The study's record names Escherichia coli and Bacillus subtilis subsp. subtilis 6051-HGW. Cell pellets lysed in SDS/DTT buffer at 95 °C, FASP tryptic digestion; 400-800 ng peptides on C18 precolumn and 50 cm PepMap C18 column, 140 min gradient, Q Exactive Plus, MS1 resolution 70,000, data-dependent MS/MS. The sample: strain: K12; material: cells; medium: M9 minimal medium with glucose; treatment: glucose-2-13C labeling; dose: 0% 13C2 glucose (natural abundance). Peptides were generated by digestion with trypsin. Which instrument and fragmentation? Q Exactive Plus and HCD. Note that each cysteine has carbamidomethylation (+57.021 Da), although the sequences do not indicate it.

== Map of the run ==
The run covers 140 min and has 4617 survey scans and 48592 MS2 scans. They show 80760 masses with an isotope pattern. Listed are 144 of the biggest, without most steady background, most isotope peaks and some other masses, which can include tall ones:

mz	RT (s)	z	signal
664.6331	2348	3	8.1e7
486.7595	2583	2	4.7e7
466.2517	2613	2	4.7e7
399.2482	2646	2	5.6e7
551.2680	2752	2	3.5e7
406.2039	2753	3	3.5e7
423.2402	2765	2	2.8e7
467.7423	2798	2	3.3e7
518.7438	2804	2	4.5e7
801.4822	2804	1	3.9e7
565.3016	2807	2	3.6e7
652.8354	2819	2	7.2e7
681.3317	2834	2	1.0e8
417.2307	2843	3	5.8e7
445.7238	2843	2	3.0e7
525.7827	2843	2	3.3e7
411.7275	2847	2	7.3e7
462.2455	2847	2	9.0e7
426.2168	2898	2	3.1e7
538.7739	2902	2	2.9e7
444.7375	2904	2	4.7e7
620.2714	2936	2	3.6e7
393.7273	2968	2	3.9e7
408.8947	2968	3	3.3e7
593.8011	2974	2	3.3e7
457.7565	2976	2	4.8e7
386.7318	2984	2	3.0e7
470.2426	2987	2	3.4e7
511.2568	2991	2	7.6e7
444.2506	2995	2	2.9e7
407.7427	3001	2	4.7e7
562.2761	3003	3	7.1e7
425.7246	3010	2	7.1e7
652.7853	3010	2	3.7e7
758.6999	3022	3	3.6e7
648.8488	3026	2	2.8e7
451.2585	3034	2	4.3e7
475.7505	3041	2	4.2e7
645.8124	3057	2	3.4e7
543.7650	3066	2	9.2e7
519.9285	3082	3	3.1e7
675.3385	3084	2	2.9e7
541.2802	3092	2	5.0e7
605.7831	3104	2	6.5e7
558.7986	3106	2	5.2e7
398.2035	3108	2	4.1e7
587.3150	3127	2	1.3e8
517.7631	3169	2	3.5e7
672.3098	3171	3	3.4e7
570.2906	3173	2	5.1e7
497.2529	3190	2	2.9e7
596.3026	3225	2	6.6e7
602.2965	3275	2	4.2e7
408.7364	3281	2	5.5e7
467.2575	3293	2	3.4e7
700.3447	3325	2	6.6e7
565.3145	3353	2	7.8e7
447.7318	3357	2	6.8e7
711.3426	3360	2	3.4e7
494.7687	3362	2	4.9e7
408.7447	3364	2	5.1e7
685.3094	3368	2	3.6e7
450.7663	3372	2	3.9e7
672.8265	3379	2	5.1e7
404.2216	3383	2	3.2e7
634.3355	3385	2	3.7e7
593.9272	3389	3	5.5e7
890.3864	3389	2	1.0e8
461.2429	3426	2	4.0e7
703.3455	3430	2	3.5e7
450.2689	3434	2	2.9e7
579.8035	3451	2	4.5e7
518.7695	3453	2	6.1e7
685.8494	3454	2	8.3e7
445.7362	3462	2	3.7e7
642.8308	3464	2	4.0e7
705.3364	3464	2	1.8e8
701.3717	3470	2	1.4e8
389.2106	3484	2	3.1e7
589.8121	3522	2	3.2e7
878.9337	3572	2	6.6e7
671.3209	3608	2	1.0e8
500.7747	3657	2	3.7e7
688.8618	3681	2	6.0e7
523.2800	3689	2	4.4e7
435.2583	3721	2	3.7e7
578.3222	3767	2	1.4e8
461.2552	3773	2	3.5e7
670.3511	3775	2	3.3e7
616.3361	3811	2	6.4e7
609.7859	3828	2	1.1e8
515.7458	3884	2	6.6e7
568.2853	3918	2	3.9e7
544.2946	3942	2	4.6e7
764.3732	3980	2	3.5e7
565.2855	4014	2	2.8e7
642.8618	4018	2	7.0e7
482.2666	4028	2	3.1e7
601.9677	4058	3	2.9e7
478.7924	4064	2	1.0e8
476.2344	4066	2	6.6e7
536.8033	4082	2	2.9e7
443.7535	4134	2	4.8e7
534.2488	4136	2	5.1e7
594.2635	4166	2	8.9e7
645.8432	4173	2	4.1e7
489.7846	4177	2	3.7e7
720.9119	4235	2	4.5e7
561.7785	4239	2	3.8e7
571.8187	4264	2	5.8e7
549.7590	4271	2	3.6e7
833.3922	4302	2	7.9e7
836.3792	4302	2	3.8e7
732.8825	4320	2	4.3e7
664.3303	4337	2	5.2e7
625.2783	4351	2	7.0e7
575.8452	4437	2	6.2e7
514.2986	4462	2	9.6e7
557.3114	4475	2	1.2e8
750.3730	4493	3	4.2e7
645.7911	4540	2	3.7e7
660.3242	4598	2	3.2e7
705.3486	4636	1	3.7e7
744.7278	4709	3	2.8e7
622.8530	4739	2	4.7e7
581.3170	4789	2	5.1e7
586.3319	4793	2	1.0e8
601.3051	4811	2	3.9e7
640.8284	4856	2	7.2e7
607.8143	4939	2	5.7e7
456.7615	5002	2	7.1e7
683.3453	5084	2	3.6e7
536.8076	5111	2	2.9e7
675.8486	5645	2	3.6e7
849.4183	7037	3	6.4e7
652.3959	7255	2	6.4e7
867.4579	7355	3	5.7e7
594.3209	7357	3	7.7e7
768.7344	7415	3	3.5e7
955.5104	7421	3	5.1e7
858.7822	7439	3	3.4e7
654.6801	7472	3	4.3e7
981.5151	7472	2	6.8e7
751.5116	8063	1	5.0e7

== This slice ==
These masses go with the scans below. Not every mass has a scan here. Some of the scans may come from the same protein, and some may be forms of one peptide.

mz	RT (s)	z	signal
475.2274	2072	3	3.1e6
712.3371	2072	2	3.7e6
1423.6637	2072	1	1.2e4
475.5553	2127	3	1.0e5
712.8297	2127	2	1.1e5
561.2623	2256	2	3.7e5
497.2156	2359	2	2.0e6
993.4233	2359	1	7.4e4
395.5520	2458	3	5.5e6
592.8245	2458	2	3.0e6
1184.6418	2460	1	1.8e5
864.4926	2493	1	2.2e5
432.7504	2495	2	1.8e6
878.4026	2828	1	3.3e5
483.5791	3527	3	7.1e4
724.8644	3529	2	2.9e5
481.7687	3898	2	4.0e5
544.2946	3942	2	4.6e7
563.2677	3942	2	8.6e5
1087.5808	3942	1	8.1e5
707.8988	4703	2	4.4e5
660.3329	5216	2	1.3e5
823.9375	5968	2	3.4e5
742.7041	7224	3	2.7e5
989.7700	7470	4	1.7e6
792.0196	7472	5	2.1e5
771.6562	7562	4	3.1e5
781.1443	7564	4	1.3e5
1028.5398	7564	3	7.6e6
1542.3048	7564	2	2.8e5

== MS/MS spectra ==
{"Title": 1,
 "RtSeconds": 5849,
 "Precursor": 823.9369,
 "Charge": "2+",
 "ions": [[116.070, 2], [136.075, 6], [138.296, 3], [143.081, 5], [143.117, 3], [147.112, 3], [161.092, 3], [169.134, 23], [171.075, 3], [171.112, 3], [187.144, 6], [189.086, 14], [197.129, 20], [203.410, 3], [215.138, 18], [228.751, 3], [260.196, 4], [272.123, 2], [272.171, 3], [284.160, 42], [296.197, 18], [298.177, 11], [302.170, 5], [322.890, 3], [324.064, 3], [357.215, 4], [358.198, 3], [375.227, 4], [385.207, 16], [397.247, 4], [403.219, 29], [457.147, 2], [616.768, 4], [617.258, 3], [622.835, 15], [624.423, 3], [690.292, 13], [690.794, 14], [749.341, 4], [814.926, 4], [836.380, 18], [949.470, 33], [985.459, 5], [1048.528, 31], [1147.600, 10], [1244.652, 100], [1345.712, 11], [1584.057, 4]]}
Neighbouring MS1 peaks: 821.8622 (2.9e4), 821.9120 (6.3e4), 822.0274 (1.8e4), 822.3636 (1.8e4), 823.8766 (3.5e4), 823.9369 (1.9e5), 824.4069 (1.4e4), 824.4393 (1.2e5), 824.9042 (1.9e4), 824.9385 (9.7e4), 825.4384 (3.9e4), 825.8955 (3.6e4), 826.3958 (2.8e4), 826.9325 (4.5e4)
Peak labels: 147.112 [y1], 161.092 [a2], 169.134 [int(PV-CO)], 171.075 [b2-H2O], 187.144 [int(TL-CO)], 189.086 [b2], 197.129 [int(PV)], 215.138 [int(TL)], 260.196 [y2], 284.160 [b3-H2O], 296.197 [int(PVV)], 298.177 [int(TPV)], 302.170 [b3], 385.207 [b4-H2O], 403.219 [b4], 622.835 [y11^2], 749.341 [y6], 814.926 [precursor-H2O^2], 836.380 [y7], 949.470 [y8], 1048.528 [y9], 1147.600 [y10], 1244.652 [y11], 1345.712 [y12]
Proposed sequence: STLTPVVISNMDEIK (99%)

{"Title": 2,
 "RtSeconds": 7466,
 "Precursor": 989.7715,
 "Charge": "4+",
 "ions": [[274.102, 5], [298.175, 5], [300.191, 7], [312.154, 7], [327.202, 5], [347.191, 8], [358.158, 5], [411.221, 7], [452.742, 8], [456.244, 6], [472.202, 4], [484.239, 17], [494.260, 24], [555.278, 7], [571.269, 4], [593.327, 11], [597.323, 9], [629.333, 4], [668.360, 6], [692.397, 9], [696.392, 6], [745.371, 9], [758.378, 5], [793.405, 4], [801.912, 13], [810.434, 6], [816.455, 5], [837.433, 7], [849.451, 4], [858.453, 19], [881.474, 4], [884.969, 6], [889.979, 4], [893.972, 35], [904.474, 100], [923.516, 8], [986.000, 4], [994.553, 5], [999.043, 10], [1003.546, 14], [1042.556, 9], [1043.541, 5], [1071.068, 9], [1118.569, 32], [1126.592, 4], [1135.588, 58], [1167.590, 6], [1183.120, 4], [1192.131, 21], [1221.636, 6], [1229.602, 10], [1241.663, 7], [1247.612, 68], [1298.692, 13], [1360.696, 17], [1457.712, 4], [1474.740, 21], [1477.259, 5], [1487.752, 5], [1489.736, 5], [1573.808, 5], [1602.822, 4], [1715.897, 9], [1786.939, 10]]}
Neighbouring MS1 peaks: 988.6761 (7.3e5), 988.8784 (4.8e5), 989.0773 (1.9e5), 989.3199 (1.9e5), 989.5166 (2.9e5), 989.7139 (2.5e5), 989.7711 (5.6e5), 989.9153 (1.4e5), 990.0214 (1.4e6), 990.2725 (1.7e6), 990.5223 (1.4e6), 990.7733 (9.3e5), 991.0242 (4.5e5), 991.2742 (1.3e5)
Peak labels: 274.102 [int(DTG)], 298.175 [int(PLS)], 300.191 [b3], 312.154 [int(DVP)], 327.202 [int(IVN)], 347.191 [y3], 358.158 [int(IED)], 411.221 [int(VPDV)], 452.742 [y8^2], 456.244 [int(EIVN)], 472.202 [int(NIED)], 484.239 [b5-H2O], 494.260 [y4], 593.327 [y5], 597.323 [int(PLSGEI)], 692.397 [y6], 745.371 [b7], 793.405 [b15-NH3^2], 801.912 [b15^2], 849.451 [b16-H2O^2], 858.453 [b16^2], 884.969 [b17-H2O^2], 893.972 [b17^2], 904.474 [y8], 999.043 [b19^2], 1003.546 [y9], 1042.556 [b20^2], 1071.068 [b21^2], 1118.569 [y10], 1126.592 [b22-H2O^2], 1135.588 [b22^2], 1183.120 [b23-H2O^2], 1192.131 [b23^2], 1229.602 [b12-H2O], 1241.663 [b24^2], 1247.612 [b12], 1298.692 [b25^2], 1360.696 [b13], 1457.712 [y13-NH3], 1474.740 [y13], 1477.259 [b28^2], 1489.736 [b14], 1573.808 [y14], 1602.822 [b15], 1715.897 [b16], 1786.939 [b17]
Proposed sequence: SLVSDDKKDTGTIEIIAPLSGEIVNIEDVPDVVFAEK (99%)

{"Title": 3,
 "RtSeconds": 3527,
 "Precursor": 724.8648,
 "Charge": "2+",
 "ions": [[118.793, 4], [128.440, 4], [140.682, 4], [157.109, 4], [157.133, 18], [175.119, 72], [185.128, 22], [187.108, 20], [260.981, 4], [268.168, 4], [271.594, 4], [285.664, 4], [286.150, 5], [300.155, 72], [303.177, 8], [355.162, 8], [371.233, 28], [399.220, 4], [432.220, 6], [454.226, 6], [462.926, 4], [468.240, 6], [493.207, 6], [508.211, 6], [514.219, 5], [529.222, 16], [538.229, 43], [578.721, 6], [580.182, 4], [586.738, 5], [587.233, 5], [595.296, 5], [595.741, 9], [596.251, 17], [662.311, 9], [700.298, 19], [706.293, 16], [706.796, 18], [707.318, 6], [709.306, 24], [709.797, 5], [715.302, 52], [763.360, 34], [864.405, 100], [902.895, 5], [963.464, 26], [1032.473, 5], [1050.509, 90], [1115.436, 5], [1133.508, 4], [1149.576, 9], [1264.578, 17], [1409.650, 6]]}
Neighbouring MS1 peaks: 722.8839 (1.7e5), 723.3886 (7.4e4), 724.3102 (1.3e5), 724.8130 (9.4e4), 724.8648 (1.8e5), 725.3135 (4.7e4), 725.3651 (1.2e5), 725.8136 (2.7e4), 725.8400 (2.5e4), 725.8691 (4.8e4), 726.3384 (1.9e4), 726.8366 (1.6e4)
Peak labels: 157.109 [y1-H2O], 157.133 [a2], 175.119 [y1], 185.128 [b2], 187.108 [int(VS)], 286.150 [y2-NH3], 300.155 [b3], 303.177 [y2], 399.220 [b4], 432.220 [y3], 468.240 [b5-H2O], 662.311 [y5], 763.360 [y6], 864.405 [y7], 963.464 [y8], 1050.509 [y9], 1149.576 [y10]
Proposed sequence: IADVSVTTTEEQR (99%)

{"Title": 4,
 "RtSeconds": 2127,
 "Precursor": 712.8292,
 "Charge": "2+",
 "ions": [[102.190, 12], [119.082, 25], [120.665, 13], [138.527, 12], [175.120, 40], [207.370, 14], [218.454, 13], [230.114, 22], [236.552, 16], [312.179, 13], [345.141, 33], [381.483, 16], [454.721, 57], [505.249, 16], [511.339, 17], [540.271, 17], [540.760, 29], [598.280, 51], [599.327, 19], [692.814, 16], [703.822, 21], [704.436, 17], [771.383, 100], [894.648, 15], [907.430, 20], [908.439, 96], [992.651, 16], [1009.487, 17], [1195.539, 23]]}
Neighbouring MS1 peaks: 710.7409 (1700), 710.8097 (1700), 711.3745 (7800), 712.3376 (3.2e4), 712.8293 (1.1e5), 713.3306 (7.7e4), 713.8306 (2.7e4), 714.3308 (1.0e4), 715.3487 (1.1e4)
Peak labels: 175.120 [y1], 230.114 [b2], 312.179 [y2], 345.141 [b3], 454.721 [y8^2], 505.249 [y9^2], 540.760 [y10^2], 598.280 [y11^2], 599.327 [y5], 703.822 [precursor-H2O^2], 771.383 [y7], 908.439 [y8], 1009.487 [y9], 1195.539 [y11]
Proposed sequence: TQDATHGN[Deamidated]SLSHR (98%)

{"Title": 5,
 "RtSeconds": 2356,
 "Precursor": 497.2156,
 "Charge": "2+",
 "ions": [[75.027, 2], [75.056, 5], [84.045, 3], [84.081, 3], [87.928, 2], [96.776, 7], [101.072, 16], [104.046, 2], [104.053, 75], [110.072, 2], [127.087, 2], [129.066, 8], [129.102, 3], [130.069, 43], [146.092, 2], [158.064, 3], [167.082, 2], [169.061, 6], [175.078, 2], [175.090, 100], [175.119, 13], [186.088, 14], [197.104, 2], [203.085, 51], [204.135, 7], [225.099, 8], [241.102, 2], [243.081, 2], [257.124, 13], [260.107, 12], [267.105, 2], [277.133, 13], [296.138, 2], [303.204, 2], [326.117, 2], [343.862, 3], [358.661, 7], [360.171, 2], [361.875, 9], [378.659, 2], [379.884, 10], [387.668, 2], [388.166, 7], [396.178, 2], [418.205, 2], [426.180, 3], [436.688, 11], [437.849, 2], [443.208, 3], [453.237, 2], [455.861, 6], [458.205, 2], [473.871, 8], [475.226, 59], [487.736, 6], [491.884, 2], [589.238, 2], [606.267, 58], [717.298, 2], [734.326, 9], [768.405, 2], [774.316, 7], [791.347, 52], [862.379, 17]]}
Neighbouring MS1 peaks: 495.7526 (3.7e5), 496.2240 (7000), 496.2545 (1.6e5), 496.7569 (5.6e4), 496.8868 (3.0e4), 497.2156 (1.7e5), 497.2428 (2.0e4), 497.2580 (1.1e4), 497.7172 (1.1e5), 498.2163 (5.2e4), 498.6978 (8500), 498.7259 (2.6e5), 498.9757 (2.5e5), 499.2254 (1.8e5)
Peak labels: 84.045 [immonium E-H2O], 101.072 [immonium Q], 104.053 [immonium M], 129.066 [int(AG)], 175.090 [a2], 175.119 [y1], 186.088 [int(GQ)], 203.085 [b2], 257.124 [int(AGQ)], 260.107 [b3], 358.661 [y6-H2O^2], 360.171 [a4], 387.668 [y7-NH3^2], 388.166 [b4], 396.178 [y7^2], 418.205 [y3], 458.205 [y4-NH3], 475.226 [y4], 589.238 [y5-NH3], 606.267 [y5], 717.298 [y6-NH3], 734.326 [y6], 774.316 [y7-NH3], 791.347 [y7], 862.379 [y8]
Proposed sequence: MAGQMGNER (99%)

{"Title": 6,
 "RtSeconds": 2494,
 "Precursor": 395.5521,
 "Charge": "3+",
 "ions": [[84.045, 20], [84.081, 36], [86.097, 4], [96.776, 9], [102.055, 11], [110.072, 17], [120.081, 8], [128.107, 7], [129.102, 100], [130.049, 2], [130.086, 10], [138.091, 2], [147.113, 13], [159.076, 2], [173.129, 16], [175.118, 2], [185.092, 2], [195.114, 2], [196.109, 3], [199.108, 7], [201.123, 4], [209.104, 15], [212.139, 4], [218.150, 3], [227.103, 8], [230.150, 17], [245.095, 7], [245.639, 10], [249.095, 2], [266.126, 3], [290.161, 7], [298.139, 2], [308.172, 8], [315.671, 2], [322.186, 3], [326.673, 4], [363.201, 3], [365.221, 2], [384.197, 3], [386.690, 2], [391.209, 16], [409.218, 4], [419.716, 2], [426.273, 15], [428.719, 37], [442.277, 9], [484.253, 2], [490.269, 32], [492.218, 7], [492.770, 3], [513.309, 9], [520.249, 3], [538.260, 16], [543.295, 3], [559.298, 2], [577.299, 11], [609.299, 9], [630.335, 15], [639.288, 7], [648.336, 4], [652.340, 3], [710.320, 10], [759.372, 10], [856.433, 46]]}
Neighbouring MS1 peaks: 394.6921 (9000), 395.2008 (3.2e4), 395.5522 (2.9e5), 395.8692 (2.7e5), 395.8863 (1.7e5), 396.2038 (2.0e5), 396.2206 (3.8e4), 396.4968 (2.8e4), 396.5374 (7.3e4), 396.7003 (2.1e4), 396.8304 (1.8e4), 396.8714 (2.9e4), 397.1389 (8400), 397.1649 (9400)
Peak labels: 84.045 [immonium E-H2O], 84.081 [immonium K-NH3], 102.055 [immonium E], 110.072 [immonium H], 120.081 [immonium F], 129.102 [y1-H2O], 130.086 [y1-NH3], 147.113 [y1], 173.129 [a2], 201.123 [b2], 218.150 [y2], 266.126 [int(AGH)], 298.139 [int(PEA)], 315.671 [y6^2], 365.221 [y3], 419.716 [y8-H2O^2], 426.273 [b4], 428.719 [y8^2], 484.253 [b9^2], 492.218 [int(PEAGH)], 492.770 [y9^2], 543.295 [y10^2], 559.298 [y5], 630.335 [y6], 639.288 [int(PEAGHF)], 759.372 [y7], 856.433 [y8]
Proposed sequence: VTKPEAGHFAK (99%)
Another precursor seems to contribute: HAVTEASPM[Oxidation]VK (3+), giving 209.104 [b2], 308.172 [b3], 409.218 [b4], 490.269 [y4], 538.260 [b5], 577.299 [y5], 609.299 [b6], 648.336 [y6]

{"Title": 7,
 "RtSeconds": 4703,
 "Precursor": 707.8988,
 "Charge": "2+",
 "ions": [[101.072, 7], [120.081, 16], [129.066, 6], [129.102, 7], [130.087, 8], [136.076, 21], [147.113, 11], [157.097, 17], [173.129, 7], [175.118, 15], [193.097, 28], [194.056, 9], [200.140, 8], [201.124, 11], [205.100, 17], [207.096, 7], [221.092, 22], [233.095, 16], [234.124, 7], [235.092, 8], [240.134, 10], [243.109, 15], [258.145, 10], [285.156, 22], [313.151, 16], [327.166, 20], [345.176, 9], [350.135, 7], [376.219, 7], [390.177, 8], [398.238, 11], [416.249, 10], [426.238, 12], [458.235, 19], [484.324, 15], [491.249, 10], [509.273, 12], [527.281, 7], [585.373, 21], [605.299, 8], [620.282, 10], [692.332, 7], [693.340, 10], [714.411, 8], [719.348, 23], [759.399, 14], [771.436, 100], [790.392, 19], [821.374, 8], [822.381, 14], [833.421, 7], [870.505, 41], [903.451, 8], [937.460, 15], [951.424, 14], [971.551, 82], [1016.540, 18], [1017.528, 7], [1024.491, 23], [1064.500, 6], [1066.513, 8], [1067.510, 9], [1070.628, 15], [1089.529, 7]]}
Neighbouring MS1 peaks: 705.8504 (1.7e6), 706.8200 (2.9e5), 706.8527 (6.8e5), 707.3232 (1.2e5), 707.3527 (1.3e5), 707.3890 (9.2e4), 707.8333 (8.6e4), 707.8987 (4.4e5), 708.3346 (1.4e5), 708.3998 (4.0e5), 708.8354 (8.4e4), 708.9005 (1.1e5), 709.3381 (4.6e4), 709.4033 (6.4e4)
Peak labels: 173.129 [a2], 175.118 [y1], 201.124 [b2], 240.134 [b3-H2O], 258.145 [b3], 327.166 [b4-H2O], 345.176 [b4], 426.238 [b5-H2O], 484.324 [y4], 527.281 [b6-H2O], 585.373 [y5], 714.411 [y6], 771.436 [y7], 870.505 [y8], 971.551 [y9], 1070.628 [y10]
Proposed sequence: LSGSVTVGETPVIR (99%)
Another precursor seems to contribute: GYELEESFPADR (2+), giving 221.092 [b2], 350.135 [b3], 458.235 [y4], 692.332 [y6], 821.374 [y7]

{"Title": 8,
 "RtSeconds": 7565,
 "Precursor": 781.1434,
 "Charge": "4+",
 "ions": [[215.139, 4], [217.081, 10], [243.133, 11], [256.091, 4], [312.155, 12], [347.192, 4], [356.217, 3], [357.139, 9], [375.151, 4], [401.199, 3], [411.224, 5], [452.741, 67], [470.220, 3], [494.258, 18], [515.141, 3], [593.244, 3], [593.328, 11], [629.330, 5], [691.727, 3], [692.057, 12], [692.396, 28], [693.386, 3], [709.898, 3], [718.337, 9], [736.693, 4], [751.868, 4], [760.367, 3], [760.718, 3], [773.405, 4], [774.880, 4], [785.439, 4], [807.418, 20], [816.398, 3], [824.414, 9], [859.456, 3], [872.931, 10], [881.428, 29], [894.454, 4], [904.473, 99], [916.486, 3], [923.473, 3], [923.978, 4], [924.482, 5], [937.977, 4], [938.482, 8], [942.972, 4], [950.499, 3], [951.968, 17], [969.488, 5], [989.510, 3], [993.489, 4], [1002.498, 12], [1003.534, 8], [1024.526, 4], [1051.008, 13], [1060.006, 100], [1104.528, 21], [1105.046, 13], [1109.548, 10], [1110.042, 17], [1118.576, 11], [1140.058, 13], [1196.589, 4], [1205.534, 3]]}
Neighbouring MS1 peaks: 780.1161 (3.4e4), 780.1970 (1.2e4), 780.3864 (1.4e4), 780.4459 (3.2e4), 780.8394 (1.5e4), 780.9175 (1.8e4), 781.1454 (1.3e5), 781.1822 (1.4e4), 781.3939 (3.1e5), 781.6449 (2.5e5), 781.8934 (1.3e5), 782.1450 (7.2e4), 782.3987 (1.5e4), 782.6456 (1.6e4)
Peak labels: 215.139 [int(TI)], 217.081 [b2], 243.133 [int(IE)], 256.091 [b3-H2O], 312.155 [int(DVP)], 347.192 [y3], 356.217 [int(IEI)], 357.139 [b4-H2O], 375.151 [b4], 401.199 [int(GTIE)], 411.224 [int(VPDV)], 452.741 [y8^2], 470.220 [b5-H2O], 494.258 [y4], 593.328 [y5], 629.330 [int(PDVVFA)], 692.396 [y6], 807.418 [y7], 904.473 [y8], 1003.534 [y9], 1104.528 [y20^2], 1118.576 [y10], 1140.058 [y21^2], 1196.589 [y22^2]
Proposed sequence: DTGTIEIIAPLSGEIVNIEDVPDVVFAEK with a calcium ion in place of two protons (+37.947 Da); the site is not settled (40%) or none of these (60%)

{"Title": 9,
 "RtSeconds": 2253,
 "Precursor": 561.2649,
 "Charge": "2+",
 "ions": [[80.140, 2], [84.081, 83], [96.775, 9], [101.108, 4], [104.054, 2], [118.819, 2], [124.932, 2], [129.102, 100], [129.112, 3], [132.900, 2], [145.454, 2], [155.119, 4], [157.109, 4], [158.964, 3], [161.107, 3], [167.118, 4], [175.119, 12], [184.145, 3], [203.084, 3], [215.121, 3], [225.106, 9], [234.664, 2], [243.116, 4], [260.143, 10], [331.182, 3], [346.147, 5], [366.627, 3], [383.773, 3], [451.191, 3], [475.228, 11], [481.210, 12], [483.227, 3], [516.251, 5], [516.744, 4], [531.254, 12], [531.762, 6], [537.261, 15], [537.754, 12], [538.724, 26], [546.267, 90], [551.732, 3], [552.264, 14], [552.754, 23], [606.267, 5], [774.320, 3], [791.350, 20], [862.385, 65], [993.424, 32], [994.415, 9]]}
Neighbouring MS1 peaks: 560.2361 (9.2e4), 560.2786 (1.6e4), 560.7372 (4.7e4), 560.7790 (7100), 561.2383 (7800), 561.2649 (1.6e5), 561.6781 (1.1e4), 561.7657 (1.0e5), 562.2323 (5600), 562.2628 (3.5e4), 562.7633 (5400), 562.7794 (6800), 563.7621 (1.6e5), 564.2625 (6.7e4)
Relative to scan 5, the neutral mass is about 128.10 Da heavier. Recurring here: scan 5's y1, y4, y5, y7 and y8. Shifted by that mass: scan 5's b2 to 331.182 (b3 here).
Peak labels: 84.081 [immonium K-NH3], 101.108 [a1], 104.054 [immonium M], 129.112 [immonium R], 157.109 [y1-H2O], 175.119 [y1], 243.116 [b2-NH3], 260.143 [b2], 331.182 [b3], 475.228 [y4], 552.264 [precursor-H2O^2], 552.754 [precursor-NH3^2], 606.267 [y5], 774.320 [y7-NH3], 791.350 [y7], 862.385 [y8], 993.424 [y9]
Proposed sequence: KMAGQMGNER (99%)

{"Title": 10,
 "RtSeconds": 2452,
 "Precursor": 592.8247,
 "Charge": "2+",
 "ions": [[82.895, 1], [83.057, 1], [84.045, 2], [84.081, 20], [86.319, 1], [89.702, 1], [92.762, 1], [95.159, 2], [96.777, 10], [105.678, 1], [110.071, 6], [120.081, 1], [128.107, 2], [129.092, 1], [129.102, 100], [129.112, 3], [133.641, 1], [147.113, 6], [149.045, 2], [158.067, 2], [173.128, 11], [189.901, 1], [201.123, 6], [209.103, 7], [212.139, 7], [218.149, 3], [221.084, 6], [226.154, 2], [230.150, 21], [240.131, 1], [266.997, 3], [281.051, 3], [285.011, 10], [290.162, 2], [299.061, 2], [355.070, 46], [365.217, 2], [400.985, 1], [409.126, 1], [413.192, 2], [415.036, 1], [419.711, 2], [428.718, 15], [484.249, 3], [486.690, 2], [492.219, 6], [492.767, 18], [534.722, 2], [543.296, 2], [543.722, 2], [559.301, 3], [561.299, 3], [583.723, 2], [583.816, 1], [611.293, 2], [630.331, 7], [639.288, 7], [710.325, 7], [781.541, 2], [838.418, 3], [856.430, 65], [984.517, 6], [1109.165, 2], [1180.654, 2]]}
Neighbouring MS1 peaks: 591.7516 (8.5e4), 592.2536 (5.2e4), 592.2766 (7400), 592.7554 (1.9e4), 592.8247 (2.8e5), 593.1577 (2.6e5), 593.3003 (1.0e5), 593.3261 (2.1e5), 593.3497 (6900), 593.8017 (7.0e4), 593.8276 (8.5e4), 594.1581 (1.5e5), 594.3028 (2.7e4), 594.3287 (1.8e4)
Same neutral mass as scan 6, at another charge. Shared peaks include that scan's y2, y3, y5, y6, y8, y8^2, y9^2 and y10^2.
Peak labels: 84.045 [immonium E-H2O], 84.081 [immonium K-NH3], 110.071 [immonium H], 120.081 [immonium F], 129.102 [y1-H2O], 147.113 [y1], 173.128 [a2], 201.123 [b2], 218.149 [y2], 365.217 [y3], 413.192 [int(AGHF)], 419.711 [y8-H2O^2], 428.718 [y8^2], 484.249 [b9^2], 492.219 [int(PEAGH)], 492.767 [y9^2], 543.296 [y10^2], 559.301 [y5], 583.816 [precursor-H2O^2], 630.331 [y6], 639.288 [int(PEAGHF)], 838.418 [y8-H2O], 856.430 [y8], 984.517 [y9]
Proposed sequence: VTKPEAGHFAK (99%)

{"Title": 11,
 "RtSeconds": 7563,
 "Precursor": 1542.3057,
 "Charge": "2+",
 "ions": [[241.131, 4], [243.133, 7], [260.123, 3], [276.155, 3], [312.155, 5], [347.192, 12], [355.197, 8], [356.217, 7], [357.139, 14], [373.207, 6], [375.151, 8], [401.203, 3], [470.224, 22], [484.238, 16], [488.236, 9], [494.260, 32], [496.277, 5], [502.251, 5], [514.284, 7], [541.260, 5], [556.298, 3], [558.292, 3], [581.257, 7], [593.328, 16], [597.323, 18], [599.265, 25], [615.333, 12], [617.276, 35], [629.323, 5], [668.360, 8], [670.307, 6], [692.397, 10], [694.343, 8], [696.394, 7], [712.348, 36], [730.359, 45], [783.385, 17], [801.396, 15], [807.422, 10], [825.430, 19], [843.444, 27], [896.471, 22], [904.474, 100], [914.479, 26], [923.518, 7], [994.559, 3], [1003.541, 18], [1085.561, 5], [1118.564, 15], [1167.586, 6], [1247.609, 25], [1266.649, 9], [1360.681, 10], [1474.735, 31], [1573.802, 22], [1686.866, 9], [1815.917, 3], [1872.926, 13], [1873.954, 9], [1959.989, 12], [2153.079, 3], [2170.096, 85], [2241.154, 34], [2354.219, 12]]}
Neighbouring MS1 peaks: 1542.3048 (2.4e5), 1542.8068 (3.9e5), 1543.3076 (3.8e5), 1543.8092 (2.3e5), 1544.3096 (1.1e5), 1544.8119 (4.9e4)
Relative to scan 2, this peptide measures about 872.46 Da lighter. Recurring here: scan 2's y4, y5, y6, y8, y9, y10, y13 and y14. Moved by the same mass: that scan's b12 to 375.151 (b4 here), b13 to 488.236 (b5 here), b14 to 617.276 (b6 here), b15 to 730.359 (b7 here), b16 to 843.444 (b8 here).
Peak labels: 243.133 [int(IE)], 260.123 [int(TGT)], 276.155 [y2], 312.155 [int(DVP)], 347.192 [y3], 355.197 [int(PLSG)], 356.217 [int(IEI)], 357.139 [b4-H2O], 373.207 [int(TGTI)], 375.151 [b4], 401.203 [int(GTIE)], 470.224 [b5-H2O], 484.238 [int(PLSGE)], 488.236 [b5], 494.260 [y4], 558.292 [int(PDVVF)], 593.328 [y5], 597.323 [int(PLSGEI)], 599.265 [b6-H2O], 617.276 [b6], 629.323 [int(PDVVFA)], 692.397 [y6], 712.348 [b7-H2O], 730.359 [b7], 807.422 [y7], 825.430 [b8-H2O], 843.444 [b8], 896.471 [b9-H2O], 904.474 [y8], 914.479 [b9], 1003.541 [y9], 1085.561 [y20^2], 1118.564 [y10], 1247.609 [y11], 1360.681 [y12], 1474.735 [y13], 1573.802 [y14], 1686.866 [y15], 1815.917 [y16], 1872.926 [y17], 1959.989 [y18], 2153.079 [y20-NH3], 2170.096 [y20], 2241.154 [y21], 2354.219 [y22]
Proposed sequence: DTGTIEIIAPLSGEIVNIEDVPDVVFAEK (99%)

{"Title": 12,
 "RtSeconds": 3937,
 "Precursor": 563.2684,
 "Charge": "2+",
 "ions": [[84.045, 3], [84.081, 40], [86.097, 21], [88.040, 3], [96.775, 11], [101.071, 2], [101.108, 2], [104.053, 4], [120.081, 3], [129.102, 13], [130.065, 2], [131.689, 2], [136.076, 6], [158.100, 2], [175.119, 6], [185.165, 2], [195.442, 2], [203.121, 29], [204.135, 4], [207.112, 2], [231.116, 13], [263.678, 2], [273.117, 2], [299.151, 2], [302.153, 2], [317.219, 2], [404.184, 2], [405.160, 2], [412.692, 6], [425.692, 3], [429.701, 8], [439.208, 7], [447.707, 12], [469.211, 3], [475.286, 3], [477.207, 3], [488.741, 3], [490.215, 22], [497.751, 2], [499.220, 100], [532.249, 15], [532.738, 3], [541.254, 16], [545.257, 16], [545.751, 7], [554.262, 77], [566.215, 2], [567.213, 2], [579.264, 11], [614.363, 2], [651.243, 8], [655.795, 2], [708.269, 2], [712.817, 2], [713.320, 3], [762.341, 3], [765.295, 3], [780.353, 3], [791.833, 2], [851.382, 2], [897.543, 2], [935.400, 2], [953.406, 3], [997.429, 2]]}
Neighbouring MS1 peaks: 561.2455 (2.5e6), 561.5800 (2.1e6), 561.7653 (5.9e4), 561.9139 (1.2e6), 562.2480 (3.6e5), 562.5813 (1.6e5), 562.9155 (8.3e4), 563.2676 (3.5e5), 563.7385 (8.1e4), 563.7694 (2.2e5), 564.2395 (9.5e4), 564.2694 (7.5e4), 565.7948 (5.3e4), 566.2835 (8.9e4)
Peak labels: 84.081 [immonium K-NH3], 86.097 [immonium L/I], 101.108 [immonium K], 104.053 [immonium M], 129.102 [y1-H2O], 203.121 [a2], 204.135 [y2], 231.116 [b2], 302.153 [b3], 317.219 [y3], 404.184 [y8-NH3^2], 412.692 [y8^2], 439.208 [y9-H2O^2], 475.286 [y5], 488.741 [y10-H2O^2], 497.751 [y10^2], 554.262 [precursor-H2O^2], 651.243 [b6], 708.269 [b7]
Proposed sequence: MVAPVDGTIGK + a calcium ion in place of two protons (+37.947 Da) (site open) (60%) or none of these (40%)

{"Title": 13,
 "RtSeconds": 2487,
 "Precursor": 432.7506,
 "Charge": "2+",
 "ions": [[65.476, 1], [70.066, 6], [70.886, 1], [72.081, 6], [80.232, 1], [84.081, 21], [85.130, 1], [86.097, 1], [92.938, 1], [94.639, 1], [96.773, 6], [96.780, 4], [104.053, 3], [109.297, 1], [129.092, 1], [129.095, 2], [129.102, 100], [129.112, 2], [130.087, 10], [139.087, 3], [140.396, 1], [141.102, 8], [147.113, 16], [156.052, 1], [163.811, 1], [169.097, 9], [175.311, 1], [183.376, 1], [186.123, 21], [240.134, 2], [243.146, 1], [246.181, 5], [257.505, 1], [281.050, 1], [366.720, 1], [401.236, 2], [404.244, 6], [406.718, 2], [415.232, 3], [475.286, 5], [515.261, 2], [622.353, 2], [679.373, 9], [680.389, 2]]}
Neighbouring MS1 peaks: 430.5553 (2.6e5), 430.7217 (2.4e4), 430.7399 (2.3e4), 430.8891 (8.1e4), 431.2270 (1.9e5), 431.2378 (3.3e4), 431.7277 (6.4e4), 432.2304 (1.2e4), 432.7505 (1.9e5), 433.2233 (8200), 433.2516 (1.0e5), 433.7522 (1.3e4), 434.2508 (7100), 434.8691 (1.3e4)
Peak labels: 72.081 [immonium V], 84.081 [immonium K-NH3], 129.102 [y1-H2O], 130.087 [y1-NH3], 147.113 [y1], 169.097 [b2-NH3], 186.123 [b2], 243.146 [b3], 246.181 [y2], 404.244 [y4], 475.286 [y5], 622.353 [y6], 679.373 [y7]
Proposed sequence: GKGFAGTVK (99%)

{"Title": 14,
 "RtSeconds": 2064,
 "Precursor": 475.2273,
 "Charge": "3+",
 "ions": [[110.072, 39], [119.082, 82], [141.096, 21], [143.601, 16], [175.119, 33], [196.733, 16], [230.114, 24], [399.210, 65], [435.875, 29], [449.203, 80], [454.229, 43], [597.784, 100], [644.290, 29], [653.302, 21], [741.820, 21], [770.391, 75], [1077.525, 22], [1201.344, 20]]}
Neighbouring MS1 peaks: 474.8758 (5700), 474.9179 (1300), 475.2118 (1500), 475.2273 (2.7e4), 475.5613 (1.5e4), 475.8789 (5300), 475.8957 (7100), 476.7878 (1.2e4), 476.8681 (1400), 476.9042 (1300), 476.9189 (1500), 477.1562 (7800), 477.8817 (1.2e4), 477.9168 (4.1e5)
Against scan 4, the neutral mass is about 0.98 Da lighter. Recurring here: scan 4's b2 and y1. Shifted by that mass, divided by the ion's charge: that scan's y7 to 770.391, y8^2 to 454.229, y11^2 to 597.784.
Peak labels: 110.072 [immonium H], 175.119 [y1], 230.114 [b2], 399.210 [y3], 454.229 [y8^2], 597.784 [y11^2], 653.302 [y12-NH3^2], 770.391 [y7]
Proposed sequence: TQDATHGNSLSHR (90%)

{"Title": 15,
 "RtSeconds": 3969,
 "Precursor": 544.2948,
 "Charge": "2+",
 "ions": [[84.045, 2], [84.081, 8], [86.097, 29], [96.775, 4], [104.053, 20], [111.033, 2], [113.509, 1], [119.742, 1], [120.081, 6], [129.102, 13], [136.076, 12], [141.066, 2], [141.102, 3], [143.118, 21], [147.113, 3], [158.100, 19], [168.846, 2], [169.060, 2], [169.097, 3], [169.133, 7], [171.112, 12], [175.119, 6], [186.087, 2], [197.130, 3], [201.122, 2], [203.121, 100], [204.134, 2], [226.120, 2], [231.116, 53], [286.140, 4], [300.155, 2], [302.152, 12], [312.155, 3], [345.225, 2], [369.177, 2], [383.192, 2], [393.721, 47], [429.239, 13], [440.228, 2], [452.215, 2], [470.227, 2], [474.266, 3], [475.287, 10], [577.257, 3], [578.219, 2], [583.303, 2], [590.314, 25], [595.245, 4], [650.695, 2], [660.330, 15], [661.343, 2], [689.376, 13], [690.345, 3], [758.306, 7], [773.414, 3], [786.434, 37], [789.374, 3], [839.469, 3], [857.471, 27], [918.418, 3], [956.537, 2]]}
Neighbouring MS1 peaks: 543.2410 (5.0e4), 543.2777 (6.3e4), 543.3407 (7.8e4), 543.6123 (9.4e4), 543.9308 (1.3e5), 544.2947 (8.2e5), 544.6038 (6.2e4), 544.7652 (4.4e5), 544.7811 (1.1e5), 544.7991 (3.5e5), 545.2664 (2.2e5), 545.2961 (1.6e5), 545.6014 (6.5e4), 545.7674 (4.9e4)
Peak labels: 84.081 [immonium K-NH3], 86.097 [immonium L/I], 104.053 [immonium M], 129.102 [y1-H2O], 141.102 [int(AP-CO)], 143.118 [int(VA-CO)], 147.113 [y1], 169.097 [int(AP)], 169.133 [int(PV-CO)], 171.112 [int(VA)], 197.130 [int(PV)], 203.121 [a2], 204.134 [y2], 231.116 [b2], 302.152 [b3], 312.155 [int(PVD)], 369.177 [int(PVDG)], 383.192 [int(APVD)], 393.721 [y8^2], 429.239 [y9^2], 470.227 [int(PVDGT)], 475.287 [y5], 590.314 [y6], 689.376 [y7], 786.434 [y8], 857.471 [y9], 956.537 [y10]
Proposed sequence: MVAPVDGTIGK (99%)

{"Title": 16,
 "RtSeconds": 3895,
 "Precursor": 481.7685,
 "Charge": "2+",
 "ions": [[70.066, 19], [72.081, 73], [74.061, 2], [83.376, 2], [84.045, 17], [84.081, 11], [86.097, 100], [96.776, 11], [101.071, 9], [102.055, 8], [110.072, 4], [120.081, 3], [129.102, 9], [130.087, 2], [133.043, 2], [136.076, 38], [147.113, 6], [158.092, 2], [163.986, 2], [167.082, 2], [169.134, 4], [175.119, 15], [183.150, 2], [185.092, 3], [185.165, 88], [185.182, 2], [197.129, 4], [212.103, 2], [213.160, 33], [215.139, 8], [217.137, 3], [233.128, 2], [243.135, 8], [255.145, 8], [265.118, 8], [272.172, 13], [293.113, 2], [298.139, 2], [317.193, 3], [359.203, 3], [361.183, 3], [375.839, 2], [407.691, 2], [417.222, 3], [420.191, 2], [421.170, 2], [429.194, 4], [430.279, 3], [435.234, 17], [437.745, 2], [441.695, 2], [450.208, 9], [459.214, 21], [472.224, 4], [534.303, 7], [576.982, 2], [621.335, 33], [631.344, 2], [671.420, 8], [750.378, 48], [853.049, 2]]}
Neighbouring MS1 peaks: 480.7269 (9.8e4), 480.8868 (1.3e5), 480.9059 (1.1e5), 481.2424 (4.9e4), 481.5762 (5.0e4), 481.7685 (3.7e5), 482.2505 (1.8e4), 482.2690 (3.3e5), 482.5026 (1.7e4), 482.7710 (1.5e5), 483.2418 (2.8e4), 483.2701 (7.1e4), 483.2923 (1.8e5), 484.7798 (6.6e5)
Peak labels: 70.066 [immonium P], 72.081 [immonium V], 84.045 [immonium E-H2O], 86.097 [immonium L/I], 102.055 [immonium E], 136.076 [immonium Y], 158.092 [y1-NH3], 175.119 [y1], 185.165 [a2], 213.160 [b2], 215.139 [int(LE-CO)], 243.135 [int(LE)], 255.145 [y2-NH3], 272.172 [y2], 417.222 [y3-H2O], 435.234 [y3], 534.303 [y4], 621.335 [y5], 750.378 [y6]
Proposed sequence: VLESVYPR (99%)
Another precursor seems to contribute: YEQLLAAR (2+), giving 293.113 [b2], 317.193 [y3], 421.170 [b3], 430.279 [y4], 671.420 [y6]

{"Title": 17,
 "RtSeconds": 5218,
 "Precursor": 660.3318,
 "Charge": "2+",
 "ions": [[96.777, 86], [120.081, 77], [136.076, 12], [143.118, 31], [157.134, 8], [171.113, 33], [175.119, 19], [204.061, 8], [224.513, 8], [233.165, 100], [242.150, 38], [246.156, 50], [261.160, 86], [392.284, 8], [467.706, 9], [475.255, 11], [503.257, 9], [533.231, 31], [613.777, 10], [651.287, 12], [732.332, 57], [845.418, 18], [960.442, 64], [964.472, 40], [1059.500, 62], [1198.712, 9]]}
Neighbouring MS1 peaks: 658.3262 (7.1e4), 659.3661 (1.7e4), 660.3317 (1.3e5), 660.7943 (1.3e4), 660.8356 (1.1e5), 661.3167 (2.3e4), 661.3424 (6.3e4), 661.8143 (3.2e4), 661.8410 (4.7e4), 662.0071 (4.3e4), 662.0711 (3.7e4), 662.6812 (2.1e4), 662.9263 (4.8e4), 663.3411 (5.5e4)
Peak labels: 120.081 [immonium F], 175.119 [y1], 233.165 [a2], 246.156 [y2], 261.160 [b2], 475.255 [b4], 533.231 [y5], 732.332 [y7], 845.418 [y8], 960.442 [y9], 1059.500 [y10]
Proposed sequence: FLVDLAQGDDAR (99%)

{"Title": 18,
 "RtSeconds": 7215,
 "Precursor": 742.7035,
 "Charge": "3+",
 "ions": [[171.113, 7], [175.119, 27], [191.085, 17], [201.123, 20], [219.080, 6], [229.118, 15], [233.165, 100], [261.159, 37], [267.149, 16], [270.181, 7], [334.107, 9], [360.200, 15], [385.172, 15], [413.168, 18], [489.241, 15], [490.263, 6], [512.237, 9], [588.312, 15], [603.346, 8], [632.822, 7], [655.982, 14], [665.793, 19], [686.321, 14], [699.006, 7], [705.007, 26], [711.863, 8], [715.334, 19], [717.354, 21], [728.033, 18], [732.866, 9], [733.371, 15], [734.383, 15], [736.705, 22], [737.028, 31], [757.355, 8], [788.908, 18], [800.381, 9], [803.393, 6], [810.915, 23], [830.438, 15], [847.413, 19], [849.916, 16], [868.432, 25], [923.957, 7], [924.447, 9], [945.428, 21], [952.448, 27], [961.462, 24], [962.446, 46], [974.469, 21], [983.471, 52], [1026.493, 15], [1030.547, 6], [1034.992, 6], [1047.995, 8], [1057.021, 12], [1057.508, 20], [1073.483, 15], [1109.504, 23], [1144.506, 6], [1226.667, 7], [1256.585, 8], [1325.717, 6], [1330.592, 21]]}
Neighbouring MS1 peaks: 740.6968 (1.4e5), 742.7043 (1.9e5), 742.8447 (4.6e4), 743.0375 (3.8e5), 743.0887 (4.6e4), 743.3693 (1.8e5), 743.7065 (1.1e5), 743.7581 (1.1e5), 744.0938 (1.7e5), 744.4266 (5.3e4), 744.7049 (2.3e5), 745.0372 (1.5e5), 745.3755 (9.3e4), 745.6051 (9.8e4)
Peak labels: no ion series assigned
Proposed sequence: none found

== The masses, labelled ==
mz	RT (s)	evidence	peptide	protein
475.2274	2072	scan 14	TQDATHGNSLSHR	rplC
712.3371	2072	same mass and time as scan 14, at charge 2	TQDATHGNSLSHR	rplC
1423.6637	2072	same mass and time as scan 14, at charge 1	TQDATHGNSLSHR	rplC
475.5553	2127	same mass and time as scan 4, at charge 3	TQDATHGN[Deamidated]SLSHR	rplC
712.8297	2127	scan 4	TQDATHGN[Deamidated]SLSHR	rplC
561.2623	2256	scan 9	KMAGQMGNER	rplC
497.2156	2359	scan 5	MAGQMGNER	rplC
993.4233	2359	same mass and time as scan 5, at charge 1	MAGQMGNER	rplC
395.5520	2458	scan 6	VTKPEAGHFAK	rplC
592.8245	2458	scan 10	VTKPEAGHFAK	rplC
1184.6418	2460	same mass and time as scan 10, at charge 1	VTKPEAGHFAK	rplC
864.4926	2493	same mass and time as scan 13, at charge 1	GKGFAGTVK	rplC
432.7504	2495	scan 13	GKGFAGTVK	rplC
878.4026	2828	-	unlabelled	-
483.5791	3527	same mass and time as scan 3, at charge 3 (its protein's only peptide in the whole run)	IADVSVTTTEEQR	cmoB (rests on one peptide)
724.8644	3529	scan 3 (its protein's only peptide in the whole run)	IADVSVTTTEEQR	cmoB (rests on one peptide)
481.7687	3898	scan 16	VLESVYPR	yjcZ
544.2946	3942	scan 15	MVAPVDGTIGK	crr
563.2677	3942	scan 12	MVAPVDGTIGK, carrying a calcium ion in place of two protons (+37.947 Da) at an undetermined site (uncertain)	crr, if the peptide is right
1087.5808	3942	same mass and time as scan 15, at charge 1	MVAPVDGTIGK	crr
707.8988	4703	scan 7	LSGSVTVGETPVIR	crr
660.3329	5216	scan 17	FLVDLAQGDDAR	yjcZ
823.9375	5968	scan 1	STLTPVVISNMDEIK	crr
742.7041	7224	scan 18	unlabelled	-
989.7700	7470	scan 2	SLVSDDKKDTGTIEIIAPLSGEIVNIEDVPDVVFAEK	crr
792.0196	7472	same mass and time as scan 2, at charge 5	SLVSDDKKDTGTIEIIAPLSGEIVNIEDVPDVVFAEK	crr
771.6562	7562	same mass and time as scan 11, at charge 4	DTGTIEIIAPLSGEIVNIEDVPDVVFAEK	crr
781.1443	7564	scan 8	DTGTIEIIAPLSGEIVNIEDVPDVVFAEK, carrying a calcium ion in place of two protons (+37.947 Da) at an undetermined site (only a guess)	crr, if the peptide is right
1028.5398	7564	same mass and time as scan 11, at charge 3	DTGTIEIIAPLSGEIVNIEDVPDVVFAEK	crr
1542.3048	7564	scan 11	DTGTIEIIAPLSGEIVNIEDVPDVVFAEK	crr

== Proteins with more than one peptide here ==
- Scans 1, 2, 7, 11 and 15: 5 peptides of PTS system glucose-specific EIIA component (crr, P69783). These scans cover residues 9-45, 60-70, 134-148 and 153-166 of its 169 residues. Scans 8 and 12 may belong here too.
- Scans 4, 5, 6, 9, 10, 13 and 14: 5 peptides of Large ribosomal subunit protein uL3 (rplC, P60440). These scans cover residues 60-70, 115-123, 129-141 and 160-169 of its 209 residues.
- Scans 16 and 17: 2 peptides of Uncharacterized protein YjcZ (yjcZ, P39267). These scans cover residues 12-31 of its 292 residues.